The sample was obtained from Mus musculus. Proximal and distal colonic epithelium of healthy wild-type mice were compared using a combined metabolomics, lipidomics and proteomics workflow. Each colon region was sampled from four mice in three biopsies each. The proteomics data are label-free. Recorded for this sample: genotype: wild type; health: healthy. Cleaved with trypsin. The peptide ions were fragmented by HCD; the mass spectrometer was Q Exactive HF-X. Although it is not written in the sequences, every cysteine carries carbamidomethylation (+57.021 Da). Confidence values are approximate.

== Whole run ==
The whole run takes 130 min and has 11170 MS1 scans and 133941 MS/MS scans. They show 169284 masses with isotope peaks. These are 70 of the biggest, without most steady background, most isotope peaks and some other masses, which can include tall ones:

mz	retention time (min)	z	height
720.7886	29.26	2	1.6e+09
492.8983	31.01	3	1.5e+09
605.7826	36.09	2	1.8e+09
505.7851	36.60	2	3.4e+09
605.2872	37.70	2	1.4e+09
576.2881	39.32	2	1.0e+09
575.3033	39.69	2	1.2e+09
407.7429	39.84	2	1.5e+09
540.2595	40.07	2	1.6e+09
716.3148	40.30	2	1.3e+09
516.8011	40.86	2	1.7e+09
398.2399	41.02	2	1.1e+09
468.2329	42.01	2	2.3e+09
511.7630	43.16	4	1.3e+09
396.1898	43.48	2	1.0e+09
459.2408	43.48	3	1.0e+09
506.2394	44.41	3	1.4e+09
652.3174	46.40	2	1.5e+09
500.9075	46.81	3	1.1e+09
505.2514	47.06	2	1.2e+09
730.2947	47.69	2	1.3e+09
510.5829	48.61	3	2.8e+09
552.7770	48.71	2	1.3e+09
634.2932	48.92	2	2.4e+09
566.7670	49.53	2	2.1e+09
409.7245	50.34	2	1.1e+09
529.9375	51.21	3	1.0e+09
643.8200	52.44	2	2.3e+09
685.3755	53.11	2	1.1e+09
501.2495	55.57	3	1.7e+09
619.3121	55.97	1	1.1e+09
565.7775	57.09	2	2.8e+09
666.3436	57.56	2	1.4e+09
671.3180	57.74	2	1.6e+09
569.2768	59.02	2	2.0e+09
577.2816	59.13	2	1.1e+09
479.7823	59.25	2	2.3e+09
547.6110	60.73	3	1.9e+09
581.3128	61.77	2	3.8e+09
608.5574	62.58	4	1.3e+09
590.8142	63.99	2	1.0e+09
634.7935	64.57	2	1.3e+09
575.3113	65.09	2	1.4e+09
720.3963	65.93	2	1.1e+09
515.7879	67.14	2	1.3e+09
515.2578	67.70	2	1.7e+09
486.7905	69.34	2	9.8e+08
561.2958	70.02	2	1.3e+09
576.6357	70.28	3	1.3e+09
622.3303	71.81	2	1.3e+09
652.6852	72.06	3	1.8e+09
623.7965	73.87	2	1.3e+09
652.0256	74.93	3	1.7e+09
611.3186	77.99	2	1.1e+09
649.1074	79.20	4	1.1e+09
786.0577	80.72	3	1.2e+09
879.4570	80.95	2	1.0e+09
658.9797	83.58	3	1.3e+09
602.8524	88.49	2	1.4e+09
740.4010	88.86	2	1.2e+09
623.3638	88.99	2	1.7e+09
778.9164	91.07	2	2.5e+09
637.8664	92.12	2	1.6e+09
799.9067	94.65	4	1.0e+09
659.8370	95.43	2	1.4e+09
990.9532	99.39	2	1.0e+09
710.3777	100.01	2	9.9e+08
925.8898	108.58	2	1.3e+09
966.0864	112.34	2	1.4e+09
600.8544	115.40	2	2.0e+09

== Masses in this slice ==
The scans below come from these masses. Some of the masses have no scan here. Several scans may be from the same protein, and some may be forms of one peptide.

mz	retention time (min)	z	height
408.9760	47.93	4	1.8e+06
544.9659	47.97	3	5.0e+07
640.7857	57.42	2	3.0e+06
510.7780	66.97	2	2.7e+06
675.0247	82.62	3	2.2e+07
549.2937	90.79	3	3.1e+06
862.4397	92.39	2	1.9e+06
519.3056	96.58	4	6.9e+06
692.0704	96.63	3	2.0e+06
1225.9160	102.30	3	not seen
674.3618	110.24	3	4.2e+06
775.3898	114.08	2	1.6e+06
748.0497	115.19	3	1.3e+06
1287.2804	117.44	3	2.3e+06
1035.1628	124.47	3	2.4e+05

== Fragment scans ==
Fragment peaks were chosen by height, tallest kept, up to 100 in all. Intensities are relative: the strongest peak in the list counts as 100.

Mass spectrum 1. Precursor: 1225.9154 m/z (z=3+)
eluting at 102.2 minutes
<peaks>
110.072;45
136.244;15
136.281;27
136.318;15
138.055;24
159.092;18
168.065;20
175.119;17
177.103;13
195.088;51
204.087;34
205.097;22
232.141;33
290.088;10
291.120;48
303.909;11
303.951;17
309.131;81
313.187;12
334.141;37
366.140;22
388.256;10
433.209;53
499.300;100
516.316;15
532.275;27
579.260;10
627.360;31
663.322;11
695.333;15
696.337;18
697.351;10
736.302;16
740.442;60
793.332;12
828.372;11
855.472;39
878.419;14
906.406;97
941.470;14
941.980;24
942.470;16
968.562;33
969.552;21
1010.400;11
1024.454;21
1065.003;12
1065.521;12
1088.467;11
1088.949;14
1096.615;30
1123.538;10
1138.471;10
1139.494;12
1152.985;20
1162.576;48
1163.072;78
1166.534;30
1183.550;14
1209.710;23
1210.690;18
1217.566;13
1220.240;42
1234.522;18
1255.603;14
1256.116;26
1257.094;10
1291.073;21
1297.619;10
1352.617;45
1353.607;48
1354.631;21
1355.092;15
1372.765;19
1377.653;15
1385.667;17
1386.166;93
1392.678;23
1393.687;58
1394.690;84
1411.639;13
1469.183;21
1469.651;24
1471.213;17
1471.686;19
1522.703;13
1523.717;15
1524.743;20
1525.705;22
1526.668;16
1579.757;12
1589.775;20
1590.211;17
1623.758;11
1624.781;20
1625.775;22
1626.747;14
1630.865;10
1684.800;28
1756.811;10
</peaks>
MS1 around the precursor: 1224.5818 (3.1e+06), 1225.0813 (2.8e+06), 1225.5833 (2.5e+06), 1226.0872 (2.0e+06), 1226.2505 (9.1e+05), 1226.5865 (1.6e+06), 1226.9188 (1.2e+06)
Shortlist:
* HGNPNSEGLPYWPVMDHDEQYLQLDIQPAVGR, probability 99%
Matched peaks: 175.12 (y1), 232.14 (y2), 499.30 (y5), 627.36 (y6), 740.44 (y7), 855.47 (y8), 968.56 (y9), 1096.62 (y10), 1209.71 (y11), 1372.77 (y12), 941.47 (y16++), 1162.58 (y20++), 1255.60 (y21++), 1385.67 (y23++), 195.09 (b2), 309.13 (b3), 736.30 (b7), 793.33 (b8), 906.41 (b9), 1166.53 (b11), 1352.62 (b12), 1088.47 (b19++), 291.12 (b3-H2O), 878.42 (a9), 1220.24 (parent-NH3+++), 110.07 (H immonium), 159.09 (W immonium), 941.98 (y16++ 13C), 1163.07 (y20++ 13C)
Probable co-eluting peptide: GFEVVYMTEPIDEYCVQQLK/2 at m/z 1224.58, with 205.10 (b2), 334.14 (b3), 388.26 (y3), 433.21 (b4), 516.32 (y4), 532.28 (b5), 1392.68 (y11)

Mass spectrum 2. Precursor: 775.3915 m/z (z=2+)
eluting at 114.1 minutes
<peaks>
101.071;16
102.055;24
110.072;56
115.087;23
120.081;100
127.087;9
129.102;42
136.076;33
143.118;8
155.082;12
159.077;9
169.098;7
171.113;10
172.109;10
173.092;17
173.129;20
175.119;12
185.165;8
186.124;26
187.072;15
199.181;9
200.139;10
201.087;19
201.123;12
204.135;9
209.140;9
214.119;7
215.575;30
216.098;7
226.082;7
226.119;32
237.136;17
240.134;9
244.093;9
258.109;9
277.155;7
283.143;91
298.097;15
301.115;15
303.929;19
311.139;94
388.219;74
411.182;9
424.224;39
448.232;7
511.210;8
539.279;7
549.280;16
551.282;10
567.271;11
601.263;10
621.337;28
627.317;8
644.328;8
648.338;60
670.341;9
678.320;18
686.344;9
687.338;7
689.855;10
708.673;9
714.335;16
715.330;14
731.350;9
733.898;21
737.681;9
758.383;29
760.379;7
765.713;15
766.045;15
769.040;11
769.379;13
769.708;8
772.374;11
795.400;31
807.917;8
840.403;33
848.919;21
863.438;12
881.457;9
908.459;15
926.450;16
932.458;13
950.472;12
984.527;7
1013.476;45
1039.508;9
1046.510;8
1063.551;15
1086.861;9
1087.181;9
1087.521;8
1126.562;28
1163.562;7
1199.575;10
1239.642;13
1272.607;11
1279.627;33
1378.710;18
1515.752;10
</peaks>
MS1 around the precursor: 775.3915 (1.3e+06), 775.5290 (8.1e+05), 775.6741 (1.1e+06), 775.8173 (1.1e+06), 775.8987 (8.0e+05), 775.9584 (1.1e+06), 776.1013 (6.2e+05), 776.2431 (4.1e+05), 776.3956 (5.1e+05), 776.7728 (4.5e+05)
Shortlist:
* FYLLSMFPYPSGK, probability 99%
Matched peaks: 204.14 (y2), 388.22 (y4), 551.28 (y5), 648.34 (y6), 795.40 (y7), 926.45 (y8), 1013.48 (y9), 1126.56 (y10), 1239.64 (y11), 311.14 (b2), 424.22 (b3), 129.10 (y1-H2O), 186.12 (y2-H2O), 283.14 (a2), 120.08 (F immonium), 136.08 (Y immonium)

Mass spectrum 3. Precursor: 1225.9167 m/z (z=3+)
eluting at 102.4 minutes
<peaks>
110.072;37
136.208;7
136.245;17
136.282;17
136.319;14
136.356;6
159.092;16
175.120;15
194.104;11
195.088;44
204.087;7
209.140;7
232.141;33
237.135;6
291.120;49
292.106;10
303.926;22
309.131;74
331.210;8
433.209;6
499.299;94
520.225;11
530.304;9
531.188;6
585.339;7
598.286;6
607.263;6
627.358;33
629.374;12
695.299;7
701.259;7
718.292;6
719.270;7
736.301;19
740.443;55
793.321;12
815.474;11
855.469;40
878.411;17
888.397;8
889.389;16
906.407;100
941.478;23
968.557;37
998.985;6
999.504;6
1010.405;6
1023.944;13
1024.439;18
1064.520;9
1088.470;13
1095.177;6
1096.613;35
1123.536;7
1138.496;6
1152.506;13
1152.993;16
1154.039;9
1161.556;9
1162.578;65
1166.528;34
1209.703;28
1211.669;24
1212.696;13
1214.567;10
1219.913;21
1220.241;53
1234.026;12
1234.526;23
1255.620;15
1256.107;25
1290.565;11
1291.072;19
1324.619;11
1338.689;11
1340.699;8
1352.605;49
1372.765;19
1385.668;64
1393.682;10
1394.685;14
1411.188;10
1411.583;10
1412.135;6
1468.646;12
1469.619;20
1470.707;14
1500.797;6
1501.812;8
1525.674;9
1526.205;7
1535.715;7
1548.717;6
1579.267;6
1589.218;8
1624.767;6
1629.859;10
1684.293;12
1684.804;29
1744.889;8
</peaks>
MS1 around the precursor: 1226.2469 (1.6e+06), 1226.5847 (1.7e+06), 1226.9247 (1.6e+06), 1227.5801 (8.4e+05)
Same precursor as scan 1 and at about the same time. Shared peaks include that scan's y9, y10, y11, y12, y16++, y20++, y21++ and y23++.
Shortlist:
* HGNPNSEGLPYWPVMDHDEQYLQLDIQPAVGR, probability 99%
Matched peaks: 175.12 (y1), 232.14 (y2), 331.21 (y3), 499.30 (y5), 627.36 (y6), 740.44 (y7), 855.47 (y8), 968.56 (y9), 1096.61 (y10), 1209.70 (y11), 1372.77 (y12), 1629.86 (y14), 1744.89 (y15), 941.48 (y16++), 998.99 (y17++), 1064.52 (y18++), 1162.58 (y20++), 1255.62 (y21++), 1385.67 (y23++), 1470.71 (y25++), 1684.29 (y29++), 195.09 (b2), 309.13 (b3), 520.23 (b5), 607.26 (b6), 736.30 (b7), 793.32 (b8), 906.41 (b9), 1166.53 (b11), 1352.61 (b12), 1548.72 (b14), 1023.94 (b18++), 1088.47 (b19++), 1152.51 (b20++), 1234.03 (b21++), 1290.57 (b22++), 1468.65 (b25++), 1589.22 (b27++), 291.12 (b3-H2O), 292.11 (b3-NH3), 718.29 (b7-H2O), 719.27 (b7-NH3), 888.40 (b9-H2O), 889.39 (b9-NH3), 878.41 (a9), 1219.91 (parent-H2O+++), 1220.24 (parent-NH3+++), 598.29 (internal PNSEGL), 110.07 (H immonium), 159.09 (W immonium), 1024.44 (b18++ 13C), 1234.53 (b21++ 13C), 1291.07 (b22++ 13C), 1684.80 (y29++ 13C)

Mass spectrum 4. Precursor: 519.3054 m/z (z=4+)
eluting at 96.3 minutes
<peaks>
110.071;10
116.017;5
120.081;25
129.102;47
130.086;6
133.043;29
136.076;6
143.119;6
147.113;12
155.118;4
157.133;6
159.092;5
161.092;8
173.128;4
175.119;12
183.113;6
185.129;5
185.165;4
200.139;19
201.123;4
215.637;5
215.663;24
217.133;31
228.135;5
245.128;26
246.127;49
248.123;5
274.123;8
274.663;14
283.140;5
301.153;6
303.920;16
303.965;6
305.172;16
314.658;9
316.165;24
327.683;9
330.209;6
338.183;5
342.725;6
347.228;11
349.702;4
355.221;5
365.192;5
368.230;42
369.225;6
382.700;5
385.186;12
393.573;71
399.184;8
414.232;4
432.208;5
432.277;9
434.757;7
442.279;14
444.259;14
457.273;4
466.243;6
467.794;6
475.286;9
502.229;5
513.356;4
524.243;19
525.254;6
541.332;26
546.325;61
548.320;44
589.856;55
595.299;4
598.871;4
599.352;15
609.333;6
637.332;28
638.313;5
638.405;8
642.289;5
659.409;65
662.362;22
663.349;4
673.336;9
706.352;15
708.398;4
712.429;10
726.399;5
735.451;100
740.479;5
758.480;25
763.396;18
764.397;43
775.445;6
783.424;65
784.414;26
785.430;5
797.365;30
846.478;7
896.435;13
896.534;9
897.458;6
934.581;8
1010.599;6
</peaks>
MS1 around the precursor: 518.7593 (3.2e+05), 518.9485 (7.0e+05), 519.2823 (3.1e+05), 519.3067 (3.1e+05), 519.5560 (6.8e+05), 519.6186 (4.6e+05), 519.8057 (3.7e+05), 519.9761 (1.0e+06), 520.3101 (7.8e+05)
Shortlist:
* AGVHTFLGIPFAKPPVGPLR, probability 99%
Matched peaks: 175.12 (y1), 442.28 (y4), 638.41 (y6), 735.45 (y7), 368.23 (y7++), 432.28 (y8++), 934.58 (y9), 467.79 (y9++), 541.33 (y10++), 589.86 (y11++), 393.57 (y11+++), 228.14 (b3), 365.19 (b4), 466.24 (b5), 726.40 (b7), 783.42 (b8), 595.30 (b6-H2O), 200.14 (a3), 316.17 (internal PFA), 444.26 (internal PFAK), 110.07 (H immonium), 120.08 (F immonium)
Probable co-eluting peptide: SLHDALCVLAQTVK/3 at m/z 518.95, with 147.11 (y1), 201.12 (b2), 338.18 (b3), 347.23 (y3), 475.29 (y4), 524.24 (b5), 546.33 (y5), 637.33 (b6), 659.41 (y6), 758.48 (y7), 797.37 (b7), 896.44 (b8)

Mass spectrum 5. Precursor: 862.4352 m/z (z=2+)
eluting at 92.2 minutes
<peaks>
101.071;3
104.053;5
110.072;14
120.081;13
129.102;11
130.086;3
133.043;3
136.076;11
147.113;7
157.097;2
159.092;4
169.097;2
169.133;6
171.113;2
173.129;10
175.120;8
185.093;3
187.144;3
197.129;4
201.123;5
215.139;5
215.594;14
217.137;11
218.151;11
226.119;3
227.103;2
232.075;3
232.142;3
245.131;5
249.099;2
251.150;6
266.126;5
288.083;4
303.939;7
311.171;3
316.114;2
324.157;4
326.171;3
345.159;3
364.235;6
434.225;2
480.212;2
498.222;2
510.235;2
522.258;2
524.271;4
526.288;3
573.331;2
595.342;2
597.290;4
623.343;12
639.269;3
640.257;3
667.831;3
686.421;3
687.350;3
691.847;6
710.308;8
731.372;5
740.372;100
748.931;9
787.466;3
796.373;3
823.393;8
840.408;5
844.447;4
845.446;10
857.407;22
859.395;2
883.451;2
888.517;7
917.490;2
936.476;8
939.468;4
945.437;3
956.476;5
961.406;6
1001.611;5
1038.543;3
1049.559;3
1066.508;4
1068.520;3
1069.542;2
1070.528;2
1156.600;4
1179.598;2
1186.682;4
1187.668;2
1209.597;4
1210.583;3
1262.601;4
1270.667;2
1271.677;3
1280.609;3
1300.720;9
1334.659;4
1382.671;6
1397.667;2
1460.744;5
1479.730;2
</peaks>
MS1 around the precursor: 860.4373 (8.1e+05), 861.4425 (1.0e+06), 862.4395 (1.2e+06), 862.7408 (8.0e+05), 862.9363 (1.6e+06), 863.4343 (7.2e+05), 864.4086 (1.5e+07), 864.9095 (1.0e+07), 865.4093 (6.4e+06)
Shortlist:
* MLPPESLVPYYTDAK, probability 99%
Matched peaks: 147.11 (y1), 218.15 (y2), 434.23 (y4), 597.29 (y5), 857.41 (y7), 956.48 (y8), 1069.54 (y9), 1156.60 (y10), 1382.67 (y12), 691.85 (y12++), 1479.73 (y13), 740.37 (y13++), 245.13 (b2), 129.10 (y1-H2O), 130.09 (y1-NH3), 201.12 (y2-NH3), 731.37 (y13-H2O++), 217.14 (a2), 324.16 (internal PPE), 524.27 (internal PPESL), 526.29 (internal PESLV), 623.34 (internal PPESLV), 104.05 (M immonium), 136.08 (Y immonium)

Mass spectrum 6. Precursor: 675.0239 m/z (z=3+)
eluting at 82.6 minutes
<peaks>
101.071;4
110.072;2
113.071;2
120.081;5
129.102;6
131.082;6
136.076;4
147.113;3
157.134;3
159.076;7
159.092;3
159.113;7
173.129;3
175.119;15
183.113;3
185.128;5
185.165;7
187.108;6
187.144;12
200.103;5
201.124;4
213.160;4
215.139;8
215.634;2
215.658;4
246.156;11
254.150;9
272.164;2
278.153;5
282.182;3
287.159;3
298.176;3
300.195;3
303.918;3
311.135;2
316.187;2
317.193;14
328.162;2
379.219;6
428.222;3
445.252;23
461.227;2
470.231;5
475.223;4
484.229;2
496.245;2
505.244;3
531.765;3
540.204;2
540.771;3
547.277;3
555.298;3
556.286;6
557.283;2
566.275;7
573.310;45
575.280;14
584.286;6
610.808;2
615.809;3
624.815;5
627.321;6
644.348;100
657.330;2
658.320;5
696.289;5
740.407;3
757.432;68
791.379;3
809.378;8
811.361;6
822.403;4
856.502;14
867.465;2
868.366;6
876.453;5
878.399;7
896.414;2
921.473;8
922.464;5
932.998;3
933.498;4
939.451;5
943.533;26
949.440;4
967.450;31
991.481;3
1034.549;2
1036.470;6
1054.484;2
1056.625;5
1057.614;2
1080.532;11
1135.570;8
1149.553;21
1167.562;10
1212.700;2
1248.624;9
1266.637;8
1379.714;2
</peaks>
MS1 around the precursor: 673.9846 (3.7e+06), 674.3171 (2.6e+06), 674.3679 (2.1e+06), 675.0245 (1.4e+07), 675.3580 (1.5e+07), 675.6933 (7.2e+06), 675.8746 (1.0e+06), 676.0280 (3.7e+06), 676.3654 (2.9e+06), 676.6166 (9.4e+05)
Shortlist:
* GTLSDEHAGVISVLAQQAAR, probability 99%
Matched peaks: 175.12 (y1), 246.16 (y2), 317.19 (y3), 445.25 (y4), 573.31 (y5), 287.16 (y5++), 644.35 (y6), 757.43 (y7), 379.22 (y7++), 856.50 (y8), 943.53 (y9), 1056.63 (y10), 1212.70 (y12), 876.45 (y17++), 933.00 (y18++), 159.08 (b2), 272.16 (b3), 811.36 (b8), 967.45 (b10), 484.23 (b10++), 1080.53 (b11), 540.77 (b11++), 1167.56 (b12), 584.29 (b12++), 1266.64 (b13), 1379.71 (b14), 428.22 (y4-NH3), 556.29 (y5-NH3), 627.32 (y6-NH3), 740.41 (y7-NH3), 254.15 (b3-H2O), 949.44 (b10-H2O), 475.22 (b10-H2O++), 531.77 (b11-H2O++), 1149.55 (b12-H2O), 575.28 (b12-H2O++), 1248.62 (b13-H2O), 624.82 (b13-H2O++), 131.08 (a2), 939.45 (a10), 157.13 (internal LA-CO), 159.11 (internal SV-CO), 173.13 (internal LS-CO), 183.11 (internal LS-H2O), 185.13 (internal LA), 185.17 (internal VI-CO), 187.11 (internal SV), 200.10 (internal AQ), 201.12 (internal LS), 213.16 (internal VI), 282.18 (internal VIS-H2O), 300.20 (internal VIS), 328.16 (internal AQQ), 101.07 (Q immonium), 110.07 (H immonium), 933.50 (y18++ 13C)
Probable co-eluting peptide: TLTIVDTGIGMTK/2 at m/z 675.37, with 147.11 (y1), 215.14 (b2), 316.19 (b3), 822.40 (y8), 921.47 (y9), 1034.55 (y10)

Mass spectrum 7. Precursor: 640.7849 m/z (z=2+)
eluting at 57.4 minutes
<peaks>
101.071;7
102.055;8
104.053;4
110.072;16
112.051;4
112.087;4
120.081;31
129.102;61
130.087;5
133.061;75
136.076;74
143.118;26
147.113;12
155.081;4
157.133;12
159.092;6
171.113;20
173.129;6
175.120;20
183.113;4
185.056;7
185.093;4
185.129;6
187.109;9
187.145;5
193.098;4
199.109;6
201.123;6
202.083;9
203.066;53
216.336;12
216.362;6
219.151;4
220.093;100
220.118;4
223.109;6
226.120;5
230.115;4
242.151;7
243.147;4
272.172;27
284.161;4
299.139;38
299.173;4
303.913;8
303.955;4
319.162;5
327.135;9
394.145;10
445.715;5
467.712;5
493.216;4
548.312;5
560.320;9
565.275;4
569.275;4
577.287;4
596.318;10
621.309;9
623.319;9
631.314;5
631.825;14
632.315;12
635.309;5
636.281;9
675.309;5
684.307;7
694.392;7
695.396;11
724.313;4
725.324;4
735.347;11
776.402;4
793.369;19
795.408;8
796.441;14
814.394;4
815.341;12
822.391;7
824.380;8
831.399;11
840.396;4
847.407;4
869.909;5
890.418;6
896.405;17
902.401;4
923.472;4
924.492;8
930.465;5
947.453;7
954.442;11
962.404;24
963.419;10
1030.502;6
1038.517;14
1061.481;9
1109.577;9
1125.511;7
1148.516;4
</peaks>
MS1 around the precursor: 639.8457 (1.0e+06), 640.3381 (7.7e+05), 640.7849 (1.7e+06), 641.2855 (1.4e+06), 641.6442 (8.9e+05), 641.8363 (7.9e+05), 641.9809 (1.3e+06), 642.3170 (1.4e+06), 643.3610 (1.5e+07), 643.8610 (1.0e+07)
Shortlist:
* YYNKDMFVSN, probability 99%
Matched peaks: 133.06 (y1), 220.09 (y2), 319.16 (y3), 840.40 (y7), 954.44 (y8), 327.14 (b2), 569.28 (b4), 684.31 (b5), 815.34 (b6), 962.40 (b7), 1061.48 (b8), 1148.52 (b9), 202.08 (y2-H2O), 203.07 (y2-NH3), 822.39 (y7-H2O), 299.14 (a2), 187.11 (internal VS), 243.15 (internal NK), 394.15 (internal DMF), 493.22 (internal DMFV), 104.05 (M immonium), 120.08 (F immonium), 136.08 (Y immonium)

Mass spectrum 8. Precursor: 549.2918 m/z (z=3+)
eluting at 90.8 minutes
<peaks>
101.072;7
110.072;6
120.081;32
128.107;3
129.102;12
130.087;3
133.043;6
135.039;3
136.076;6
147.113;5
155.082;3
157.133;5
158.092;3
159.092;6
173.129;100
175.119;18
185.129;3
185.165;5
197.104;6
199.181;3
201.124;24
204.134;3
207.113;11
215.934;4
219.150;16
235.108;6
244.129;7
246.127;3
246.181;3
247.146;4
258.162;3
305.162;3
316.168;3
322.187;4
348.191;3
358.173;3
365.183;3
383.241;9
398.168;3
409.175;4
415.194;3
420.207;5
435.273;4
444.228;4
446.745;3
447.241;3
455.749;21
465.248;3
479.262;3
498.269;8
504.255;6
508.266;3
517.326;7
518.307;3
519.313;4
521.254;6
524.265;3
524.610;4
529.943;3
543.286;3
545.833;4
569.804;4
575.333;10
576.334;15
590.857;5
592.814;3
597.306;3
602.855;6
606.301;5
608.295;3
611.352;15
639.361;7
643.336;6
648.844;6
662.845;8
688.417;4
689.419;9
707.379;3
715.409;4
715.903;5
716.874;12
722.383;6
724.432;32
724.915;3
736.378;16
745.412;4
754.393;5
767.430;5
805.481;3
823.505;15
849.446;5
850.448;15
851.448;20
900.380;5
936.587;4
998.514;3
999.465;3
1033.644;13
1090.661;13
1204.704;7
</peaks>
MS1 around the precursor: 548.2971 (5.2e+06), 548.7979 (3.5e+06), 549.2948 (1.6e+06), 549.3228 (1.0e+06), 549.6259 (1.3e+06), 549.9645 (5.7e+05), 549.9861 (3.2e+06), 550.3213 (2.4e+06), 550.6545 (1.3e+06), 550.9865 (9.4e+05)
Shortlist:
* GRFFLDRDGFLFR, probability 85%
* GRFFIDRDGFLFR, probability 15%
Matched peaks (best match): 175.12 (y1), 322.19 (y2), 435.27 (y3), 639.36 (y5), 754.39 (y6), 455.75 (y7++), 569.80 (y9++), 643.34 (y10++), 716.87 (y11++), 508.27 (b4), 736.38 (b6), 446.75 (b7++), 504.26 (b8++), 606.30 (b10++), 662.85 (b11++), 158.09 (y1-NH3), 305.16 (y2-NH3), 447.24 (y7-NH3++), 197.10 (b2-NH3), 246.13 (b4-NH3++), 543.29 (parent-H2O+++), 465.25 (internal GFLF), 120.08 (F immonium)

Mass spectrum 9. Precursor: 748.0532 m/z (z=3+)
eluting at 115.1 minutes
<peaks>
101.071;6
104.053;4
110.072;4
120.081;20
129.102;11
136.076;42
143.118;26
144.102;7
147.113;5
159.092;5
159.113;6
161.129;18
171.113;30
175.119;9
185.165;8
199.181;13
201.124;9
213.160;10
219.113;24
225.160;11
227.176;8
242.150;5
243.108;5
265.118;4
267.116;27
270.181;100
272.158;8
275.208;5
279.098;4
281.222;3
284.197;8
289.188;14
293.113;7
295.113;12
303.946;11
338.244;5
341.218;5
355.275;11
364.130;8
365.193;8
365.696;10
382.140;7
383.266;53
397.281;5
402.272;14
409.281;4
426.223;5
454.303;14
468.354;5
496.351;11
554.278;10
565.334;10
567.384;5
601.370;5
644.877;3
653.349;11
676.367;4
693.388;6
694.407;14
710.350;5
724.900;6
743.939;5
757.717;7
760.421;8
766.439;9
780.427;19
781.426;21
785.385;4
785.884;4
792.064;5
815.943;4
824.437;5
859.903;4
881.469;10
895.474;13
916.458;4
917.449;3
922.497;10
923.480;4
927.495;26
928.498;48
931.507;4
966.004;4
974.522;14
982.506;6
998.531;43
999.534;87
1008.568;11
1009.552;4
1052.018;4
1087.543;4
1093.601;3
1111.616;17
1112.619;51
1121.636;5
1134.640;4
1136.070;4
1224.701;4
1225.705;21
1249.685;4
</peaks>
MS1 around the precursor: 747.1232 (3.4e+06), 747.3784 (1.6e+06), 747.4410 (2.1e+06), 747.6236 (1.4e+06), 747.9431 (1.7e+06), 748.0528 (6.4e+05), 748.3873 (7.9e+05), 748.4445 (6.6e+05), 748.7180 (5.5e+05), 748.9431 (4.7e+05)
Shortlist:
* YMSVNQAAQQLLEIVQNHR, probability 99%
Matched peaks: 175.12 (y1), 426.22 (y3), 554.28 (y4), 653.35 (y5), 766.44 (y6), 895.47 (y7), 1008.57 (y8), 1121.64 (y9), 1249.69 (y10), 724.90 (y12++), 760.42 (y13++), 824.44 (y14++), 881.47 (y15++), 974.52 (y17++), 295.11 (b2), 382.14 (b3), 815.94 (y14-NH3++), 922.50 (y16-NH3++), 966.00 (y17-NH3++), 364.13 (b3-H2O), 267.12 (a2), 101.07 (Q immonium), 104.05 (M immonium), 110.07 (H immonium), 136.08 (Y immonium)

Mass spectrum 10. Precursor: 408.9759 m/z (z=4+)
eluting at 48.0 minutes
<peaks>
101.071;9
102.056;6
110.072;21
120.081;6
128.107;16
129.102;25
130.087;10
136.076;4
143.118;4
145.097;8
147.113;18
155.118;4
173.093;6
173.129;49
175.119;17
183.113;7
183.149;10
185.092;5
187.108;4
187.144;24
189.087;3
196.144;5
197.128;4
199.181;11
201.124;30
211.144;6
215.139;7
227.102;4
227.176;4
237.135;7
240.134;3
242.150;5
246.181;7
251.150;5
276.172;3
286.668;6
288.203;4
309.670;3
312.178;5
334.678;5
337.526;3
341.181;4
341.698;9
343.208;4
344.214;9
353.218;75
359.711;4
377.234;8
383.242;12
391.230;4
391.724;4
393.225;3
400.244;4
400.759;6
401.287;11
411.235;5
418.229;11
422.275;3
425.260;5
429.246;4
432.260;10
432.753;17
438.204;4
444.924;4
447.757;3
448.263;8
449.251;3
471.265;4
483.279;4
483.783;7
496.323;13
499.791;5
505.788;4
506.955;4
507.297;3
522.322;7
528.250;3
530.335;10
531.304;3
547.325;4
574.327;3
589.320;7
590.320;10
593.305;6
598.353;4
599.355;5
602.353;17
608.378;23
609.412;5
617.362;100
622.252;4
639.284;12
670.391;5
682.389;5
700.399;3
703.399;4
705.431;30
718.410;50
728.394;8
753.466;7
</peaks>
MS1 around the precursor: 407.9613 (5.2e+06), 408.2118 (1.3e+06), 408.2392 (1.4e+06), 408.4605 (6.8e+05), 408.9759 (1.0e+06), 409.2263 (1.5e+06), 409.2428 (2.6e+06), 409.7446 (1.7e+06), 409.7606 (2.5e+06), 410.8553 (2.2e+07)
Shortlist:
* NTHTGQIQGSLIHVK, probability 99%
Matched peaks: 147.11 (y1), 246.18 (y2), 383.24 (y3), 496.32 (y4), 609.41 (y5), 753.47 (y7), 377.23 (y7++), 506.96 (y14+++), 639.28 (b6), 129.10 (y1-H2O), 130.09 (y1-NH3), 432.26 (y8-H2O++), 432.75 (y8-NH3++), 700.40 (y13-H2O++), 622.25 (b6-NH3), 101.07 (Q immonium), 110.07 (H immonium)

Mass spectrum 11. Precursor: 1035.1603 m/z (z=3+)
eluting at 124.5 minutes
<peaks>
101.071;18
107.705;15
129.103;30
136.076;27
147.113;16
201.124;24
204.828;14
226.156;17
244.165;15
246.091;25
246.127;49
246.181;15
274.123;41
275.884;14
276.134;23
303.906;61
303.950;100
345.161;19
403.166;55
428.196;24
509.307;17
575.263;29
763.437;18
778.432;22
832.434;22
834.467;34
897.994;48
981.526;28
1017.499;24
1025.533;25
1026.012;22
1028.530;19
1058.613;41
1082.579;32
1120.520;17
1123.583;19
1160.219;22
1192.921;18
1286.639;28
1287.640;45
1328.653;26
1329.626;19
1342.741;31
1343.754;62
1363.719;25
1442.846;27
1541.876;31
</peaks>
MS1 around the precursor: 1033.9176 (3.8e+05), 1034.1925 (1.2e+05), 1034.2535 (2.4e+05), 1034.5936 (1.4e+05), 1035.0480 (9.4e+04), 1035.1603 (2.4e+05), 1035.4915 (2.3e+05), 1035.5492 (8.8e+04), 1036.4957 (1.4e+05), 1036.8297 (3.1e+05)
Shortlist:
* CLELGAASAHYIAGTMEDMTFAEQFIVK, probability 90%
Matched peaks: 147.11 (y1), 246.18 (y2), 763.44 (y6), 834.47 (y7), 981.53 (y8), 1082.58 (y9), 1328.65 (y11), 274.12 (b2), 403.17 (b3), 1286.64 (b12), 129.10 (y1-H2O), 246.13 (a2), 101.07 (Q immonium), 136.08 (Y immonium)

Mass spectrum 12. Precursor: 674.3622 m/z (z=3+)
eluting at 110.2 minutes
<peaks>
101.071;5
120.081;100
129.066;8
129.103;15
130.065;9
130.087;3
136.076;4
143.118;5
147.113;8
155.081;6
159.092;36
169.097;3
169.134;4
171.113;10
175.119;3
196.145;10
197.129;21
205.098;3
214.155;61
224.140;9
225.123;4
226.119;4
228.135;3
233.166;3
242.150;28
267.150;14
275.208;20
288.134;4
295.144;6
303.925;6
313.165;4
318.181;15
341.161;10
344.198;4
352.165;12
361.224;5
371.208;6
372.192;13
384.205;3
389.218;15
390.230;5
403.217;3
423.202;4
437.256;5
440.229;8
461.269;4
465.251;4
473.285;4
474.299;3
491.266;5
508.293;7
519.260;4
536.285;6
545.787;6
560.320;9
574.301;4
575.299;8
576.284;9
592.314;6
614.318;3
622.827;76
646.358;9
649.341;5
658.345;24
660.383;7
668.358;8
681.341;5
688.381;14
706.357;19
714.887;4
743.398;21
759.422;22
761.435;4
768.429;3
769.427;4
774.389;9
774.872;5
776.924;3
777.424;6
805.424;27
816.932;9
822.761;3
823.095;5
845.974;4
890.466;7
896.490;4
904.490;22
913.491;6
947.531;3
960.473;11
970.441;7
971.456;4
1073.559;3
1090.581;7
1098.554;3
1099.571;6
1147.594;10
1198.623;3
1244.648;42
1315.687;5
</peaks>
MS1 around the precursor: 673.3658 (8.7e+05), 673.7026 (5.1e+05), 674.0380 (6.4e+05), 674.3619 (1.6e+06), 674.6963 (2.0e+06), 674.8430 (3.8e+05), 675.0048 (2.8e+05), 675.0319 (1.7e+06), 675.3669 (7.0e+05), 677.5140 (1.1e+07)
Shortlist:
* QIFFGLAPGWVVNMADKK, probability 99%
Matched peaks: 147.11 (y1), 275.21 (y2), 390.23 (y3), 461.27 (y4), 592.31 (y5), 706.36 (y6), 805.42 (y7), 403.22 (y7++), 904.49 (y8), 1090.58 (y9), 545.79 (y9++), 1147.59 (y10), 574.30 (y10++), 1244.65 (y11), 622.83 (y11++), 1315.69 (y12), 658.35 (y12++), 714.89 (y13++), 743.40 (y14++), 816.93 (y15++), 890.47 (y16++), 242.15 (b2), 389.22 (b3), 536.29 (b4), 777.42 (b7), 129.10 (y1-H2O), 130.09 (y1-NH3), 614.32 (y11-NH3++), 649.34 (y12-H2O++), 224.14 (b2-H2O), 225.12 (b2-NH3), 371.21 (b3-H2O), 372.19 (b3-NH3), 519.26 (b4-NH3), 575.30 (b5-H2O), 576.28 (b5-NH3), 688.38 (b6-H2O), 759.42 (b7-H2O), 913.49 (b9-H2O), 1099.57 (b10-H2O), 101.07 (a1), 214.16 (a2), 361.22 (a3), 508.29 (a4), 668.36 (parent-H2O+++), 143.12 (internal GL-CO), 155.08 (internal PG), 169.10 (internal AP), 171.11 (internal GL), 205.10 (internal FG), 226.12 (internal APG), 267.15 (internal FF-CO), 295.14 (internal FF), 318.18 (internal FGL), 341.16 (internal PGW), 352.17 (internal FFG), 440.23 (internal PGWV), 465.25 (internal IFFG), 120.08 (F immonium), 159.09 (W immonium)

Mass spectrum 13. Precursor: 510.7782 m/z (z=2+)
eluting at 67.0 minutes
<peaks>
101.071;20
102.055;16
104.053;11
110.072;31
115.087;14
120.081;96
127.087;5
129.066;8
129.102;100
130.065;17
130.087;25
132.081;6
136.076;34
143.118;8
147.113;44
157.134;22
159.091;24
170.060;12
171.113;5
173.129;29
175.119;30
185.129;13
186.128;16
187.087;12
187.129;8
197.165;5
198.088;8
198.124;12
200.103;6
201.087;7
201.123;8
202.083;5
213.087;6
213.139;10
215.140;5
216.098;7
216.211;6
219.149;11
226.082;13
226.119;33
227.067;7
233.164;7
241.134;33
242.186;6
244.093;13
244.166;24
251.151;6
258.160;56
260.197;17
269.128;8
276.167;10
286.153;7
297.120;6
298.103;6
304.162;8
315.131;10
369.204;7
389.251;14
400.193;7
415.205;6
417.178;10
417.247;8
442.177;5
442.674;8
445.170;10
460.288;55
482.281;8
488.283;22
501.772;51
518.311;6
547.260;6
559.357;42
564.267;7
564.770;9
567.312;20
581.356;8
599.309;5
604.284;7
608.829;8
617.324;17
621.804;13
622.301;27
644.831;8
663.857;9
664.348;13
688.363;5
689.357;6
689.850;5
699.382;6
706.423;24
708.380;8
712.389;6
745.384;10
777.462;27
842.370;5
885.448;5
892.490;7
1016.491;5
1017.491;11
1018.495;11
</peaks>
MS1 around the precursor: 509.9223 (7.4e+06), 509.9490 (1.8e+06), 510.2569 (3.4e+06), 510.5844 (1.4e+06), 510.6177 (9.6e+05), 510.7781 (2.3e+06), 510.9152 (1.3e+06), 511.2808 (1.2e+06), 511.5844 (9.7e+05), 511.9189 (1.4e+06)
Shortlist:
* QDAFVALTR, probability 99%
Matched peaks: 175.12 (y1), 276.17 (y2), 389.25 (y3), 460.29 (y4), 559.36 (y5), 706.42 (y6), 777.46 (y7), 892.49 (y8), 244.09 (b2), 315.13 (b3), 745.38 (b7), 226.08 (b2-H2O), 227.07 (b2-NH3), 297.12 (b3-H2O), 298.10 (b3-NH3), 445.17 (b4-NH3), 101.07 (a1), 216.10 (a2), 501.77 (parent-H2O++), 120.08 (F immonium)

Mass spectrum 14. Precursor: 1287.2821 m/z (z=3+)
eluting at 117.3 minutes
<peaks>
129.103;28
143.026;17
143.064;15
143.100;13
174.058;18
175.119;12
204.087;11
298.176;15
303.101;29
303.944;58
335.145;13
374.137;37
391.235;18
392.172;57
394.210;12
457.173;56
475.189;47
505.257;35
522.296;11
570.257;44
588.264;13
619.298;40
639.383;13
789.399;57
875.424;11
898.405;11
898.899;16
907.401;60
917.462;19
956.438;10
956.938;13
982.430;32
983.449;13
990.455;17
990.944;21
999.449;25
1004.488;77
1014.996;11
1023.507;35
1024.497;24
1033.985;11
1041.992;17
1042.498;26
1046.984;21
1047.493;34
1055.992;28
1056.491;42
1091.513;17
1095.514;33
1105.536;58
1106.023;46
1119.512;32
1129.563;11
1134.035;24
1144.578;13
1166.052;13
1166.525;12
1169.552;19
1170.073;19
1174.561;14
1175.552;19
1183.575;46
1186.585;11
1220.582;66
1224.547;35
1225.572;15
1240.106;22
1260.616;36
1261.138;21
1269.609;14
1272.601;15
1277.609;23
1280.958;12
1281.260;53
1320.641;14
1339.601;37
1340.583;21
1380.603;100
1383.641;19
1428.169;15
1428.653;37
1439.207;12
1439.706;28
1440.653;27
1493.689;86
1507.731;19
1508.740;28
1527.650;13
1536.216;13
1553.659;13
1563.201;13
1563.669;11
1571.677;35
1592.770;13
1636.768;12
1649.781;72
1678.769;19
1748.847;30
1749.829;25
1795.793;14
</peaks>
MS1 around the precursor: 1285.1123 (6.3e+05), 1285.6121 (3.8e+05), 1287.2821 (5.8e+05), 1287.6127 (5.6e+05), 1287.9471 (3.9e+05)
Shortlist: not identified

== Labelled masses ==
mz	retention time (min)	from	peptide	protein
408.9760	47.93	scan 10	NTHTGQIQGSLIHVK	Ces2c
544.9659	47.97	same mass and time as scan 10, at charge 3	NTHTGQIQGSLIHVK	Ces2c
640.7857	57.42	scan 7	YYNKDMFVSN	Hsd11b1
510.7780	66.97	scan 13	QDAFVALTR	Lars2
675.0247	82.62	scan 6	GTLSDEHAGVISVLAQQAAR	Lamtor5
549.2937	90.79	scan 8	GRFFLDRDGFLFR	a variant or close relative of Kctd12
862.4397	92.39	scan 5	MLPPESLVPYYTDAK	Mrpl15
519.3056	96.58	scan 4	AGVHTFLGIPFAKPPVGPLR	Ces2c
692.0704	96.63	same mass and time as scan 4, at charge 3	AGVHTFLGIPFAKPPVGPLR	Ces2c
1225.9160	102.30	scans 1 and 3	HGNPNSEGLPYWPVMDHDEQYLQLDIQPAVGR	Ces2c
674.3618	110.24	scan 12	QIFFGLAPGWVVNMADKK	Mrpl15
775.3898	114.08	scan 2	FYLLSMFPYPSGK	Lars2
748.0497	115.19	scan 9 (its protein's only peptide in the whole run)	YMSVNQAAQQLLEIVQNHR	Dph5 (rests on one peptide)
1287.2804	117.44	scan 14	unknown	-
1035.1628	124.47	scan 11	CLELGAASAHYIAGTMEDMTFAEQFIVK	Hsd11b1

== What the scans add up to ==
- Scans 1, 3, 4 and 10: 3 peptides of Acylcarnitine hydrolase (Ces2c, Q91WG0). These scans cover residues 37-51, 55-74 and 499-530 of its 561 residues.
- Scans 2 and 13: 2 peptides of Probable leucine--tRNA ligase, mitochondrial (Lars2, Q8VDC0). These scans cover residues 83-95 and 419-427 of its 902 residues.
- Scans 5 and 12: 2 peptides of Large ribosomal subunit protein uL15m (Mrpl15, Q9CPR5). These scans cover residues 203-217 and 263-280 of its 295 residues.
- Scans 7 and 11: 2 peptides of 11-beta-hydroxysteroid dehydrogenase 1 (Hsd11b1, P50172). These scans cover residues 78-105 and 283-292 of its 292 residues.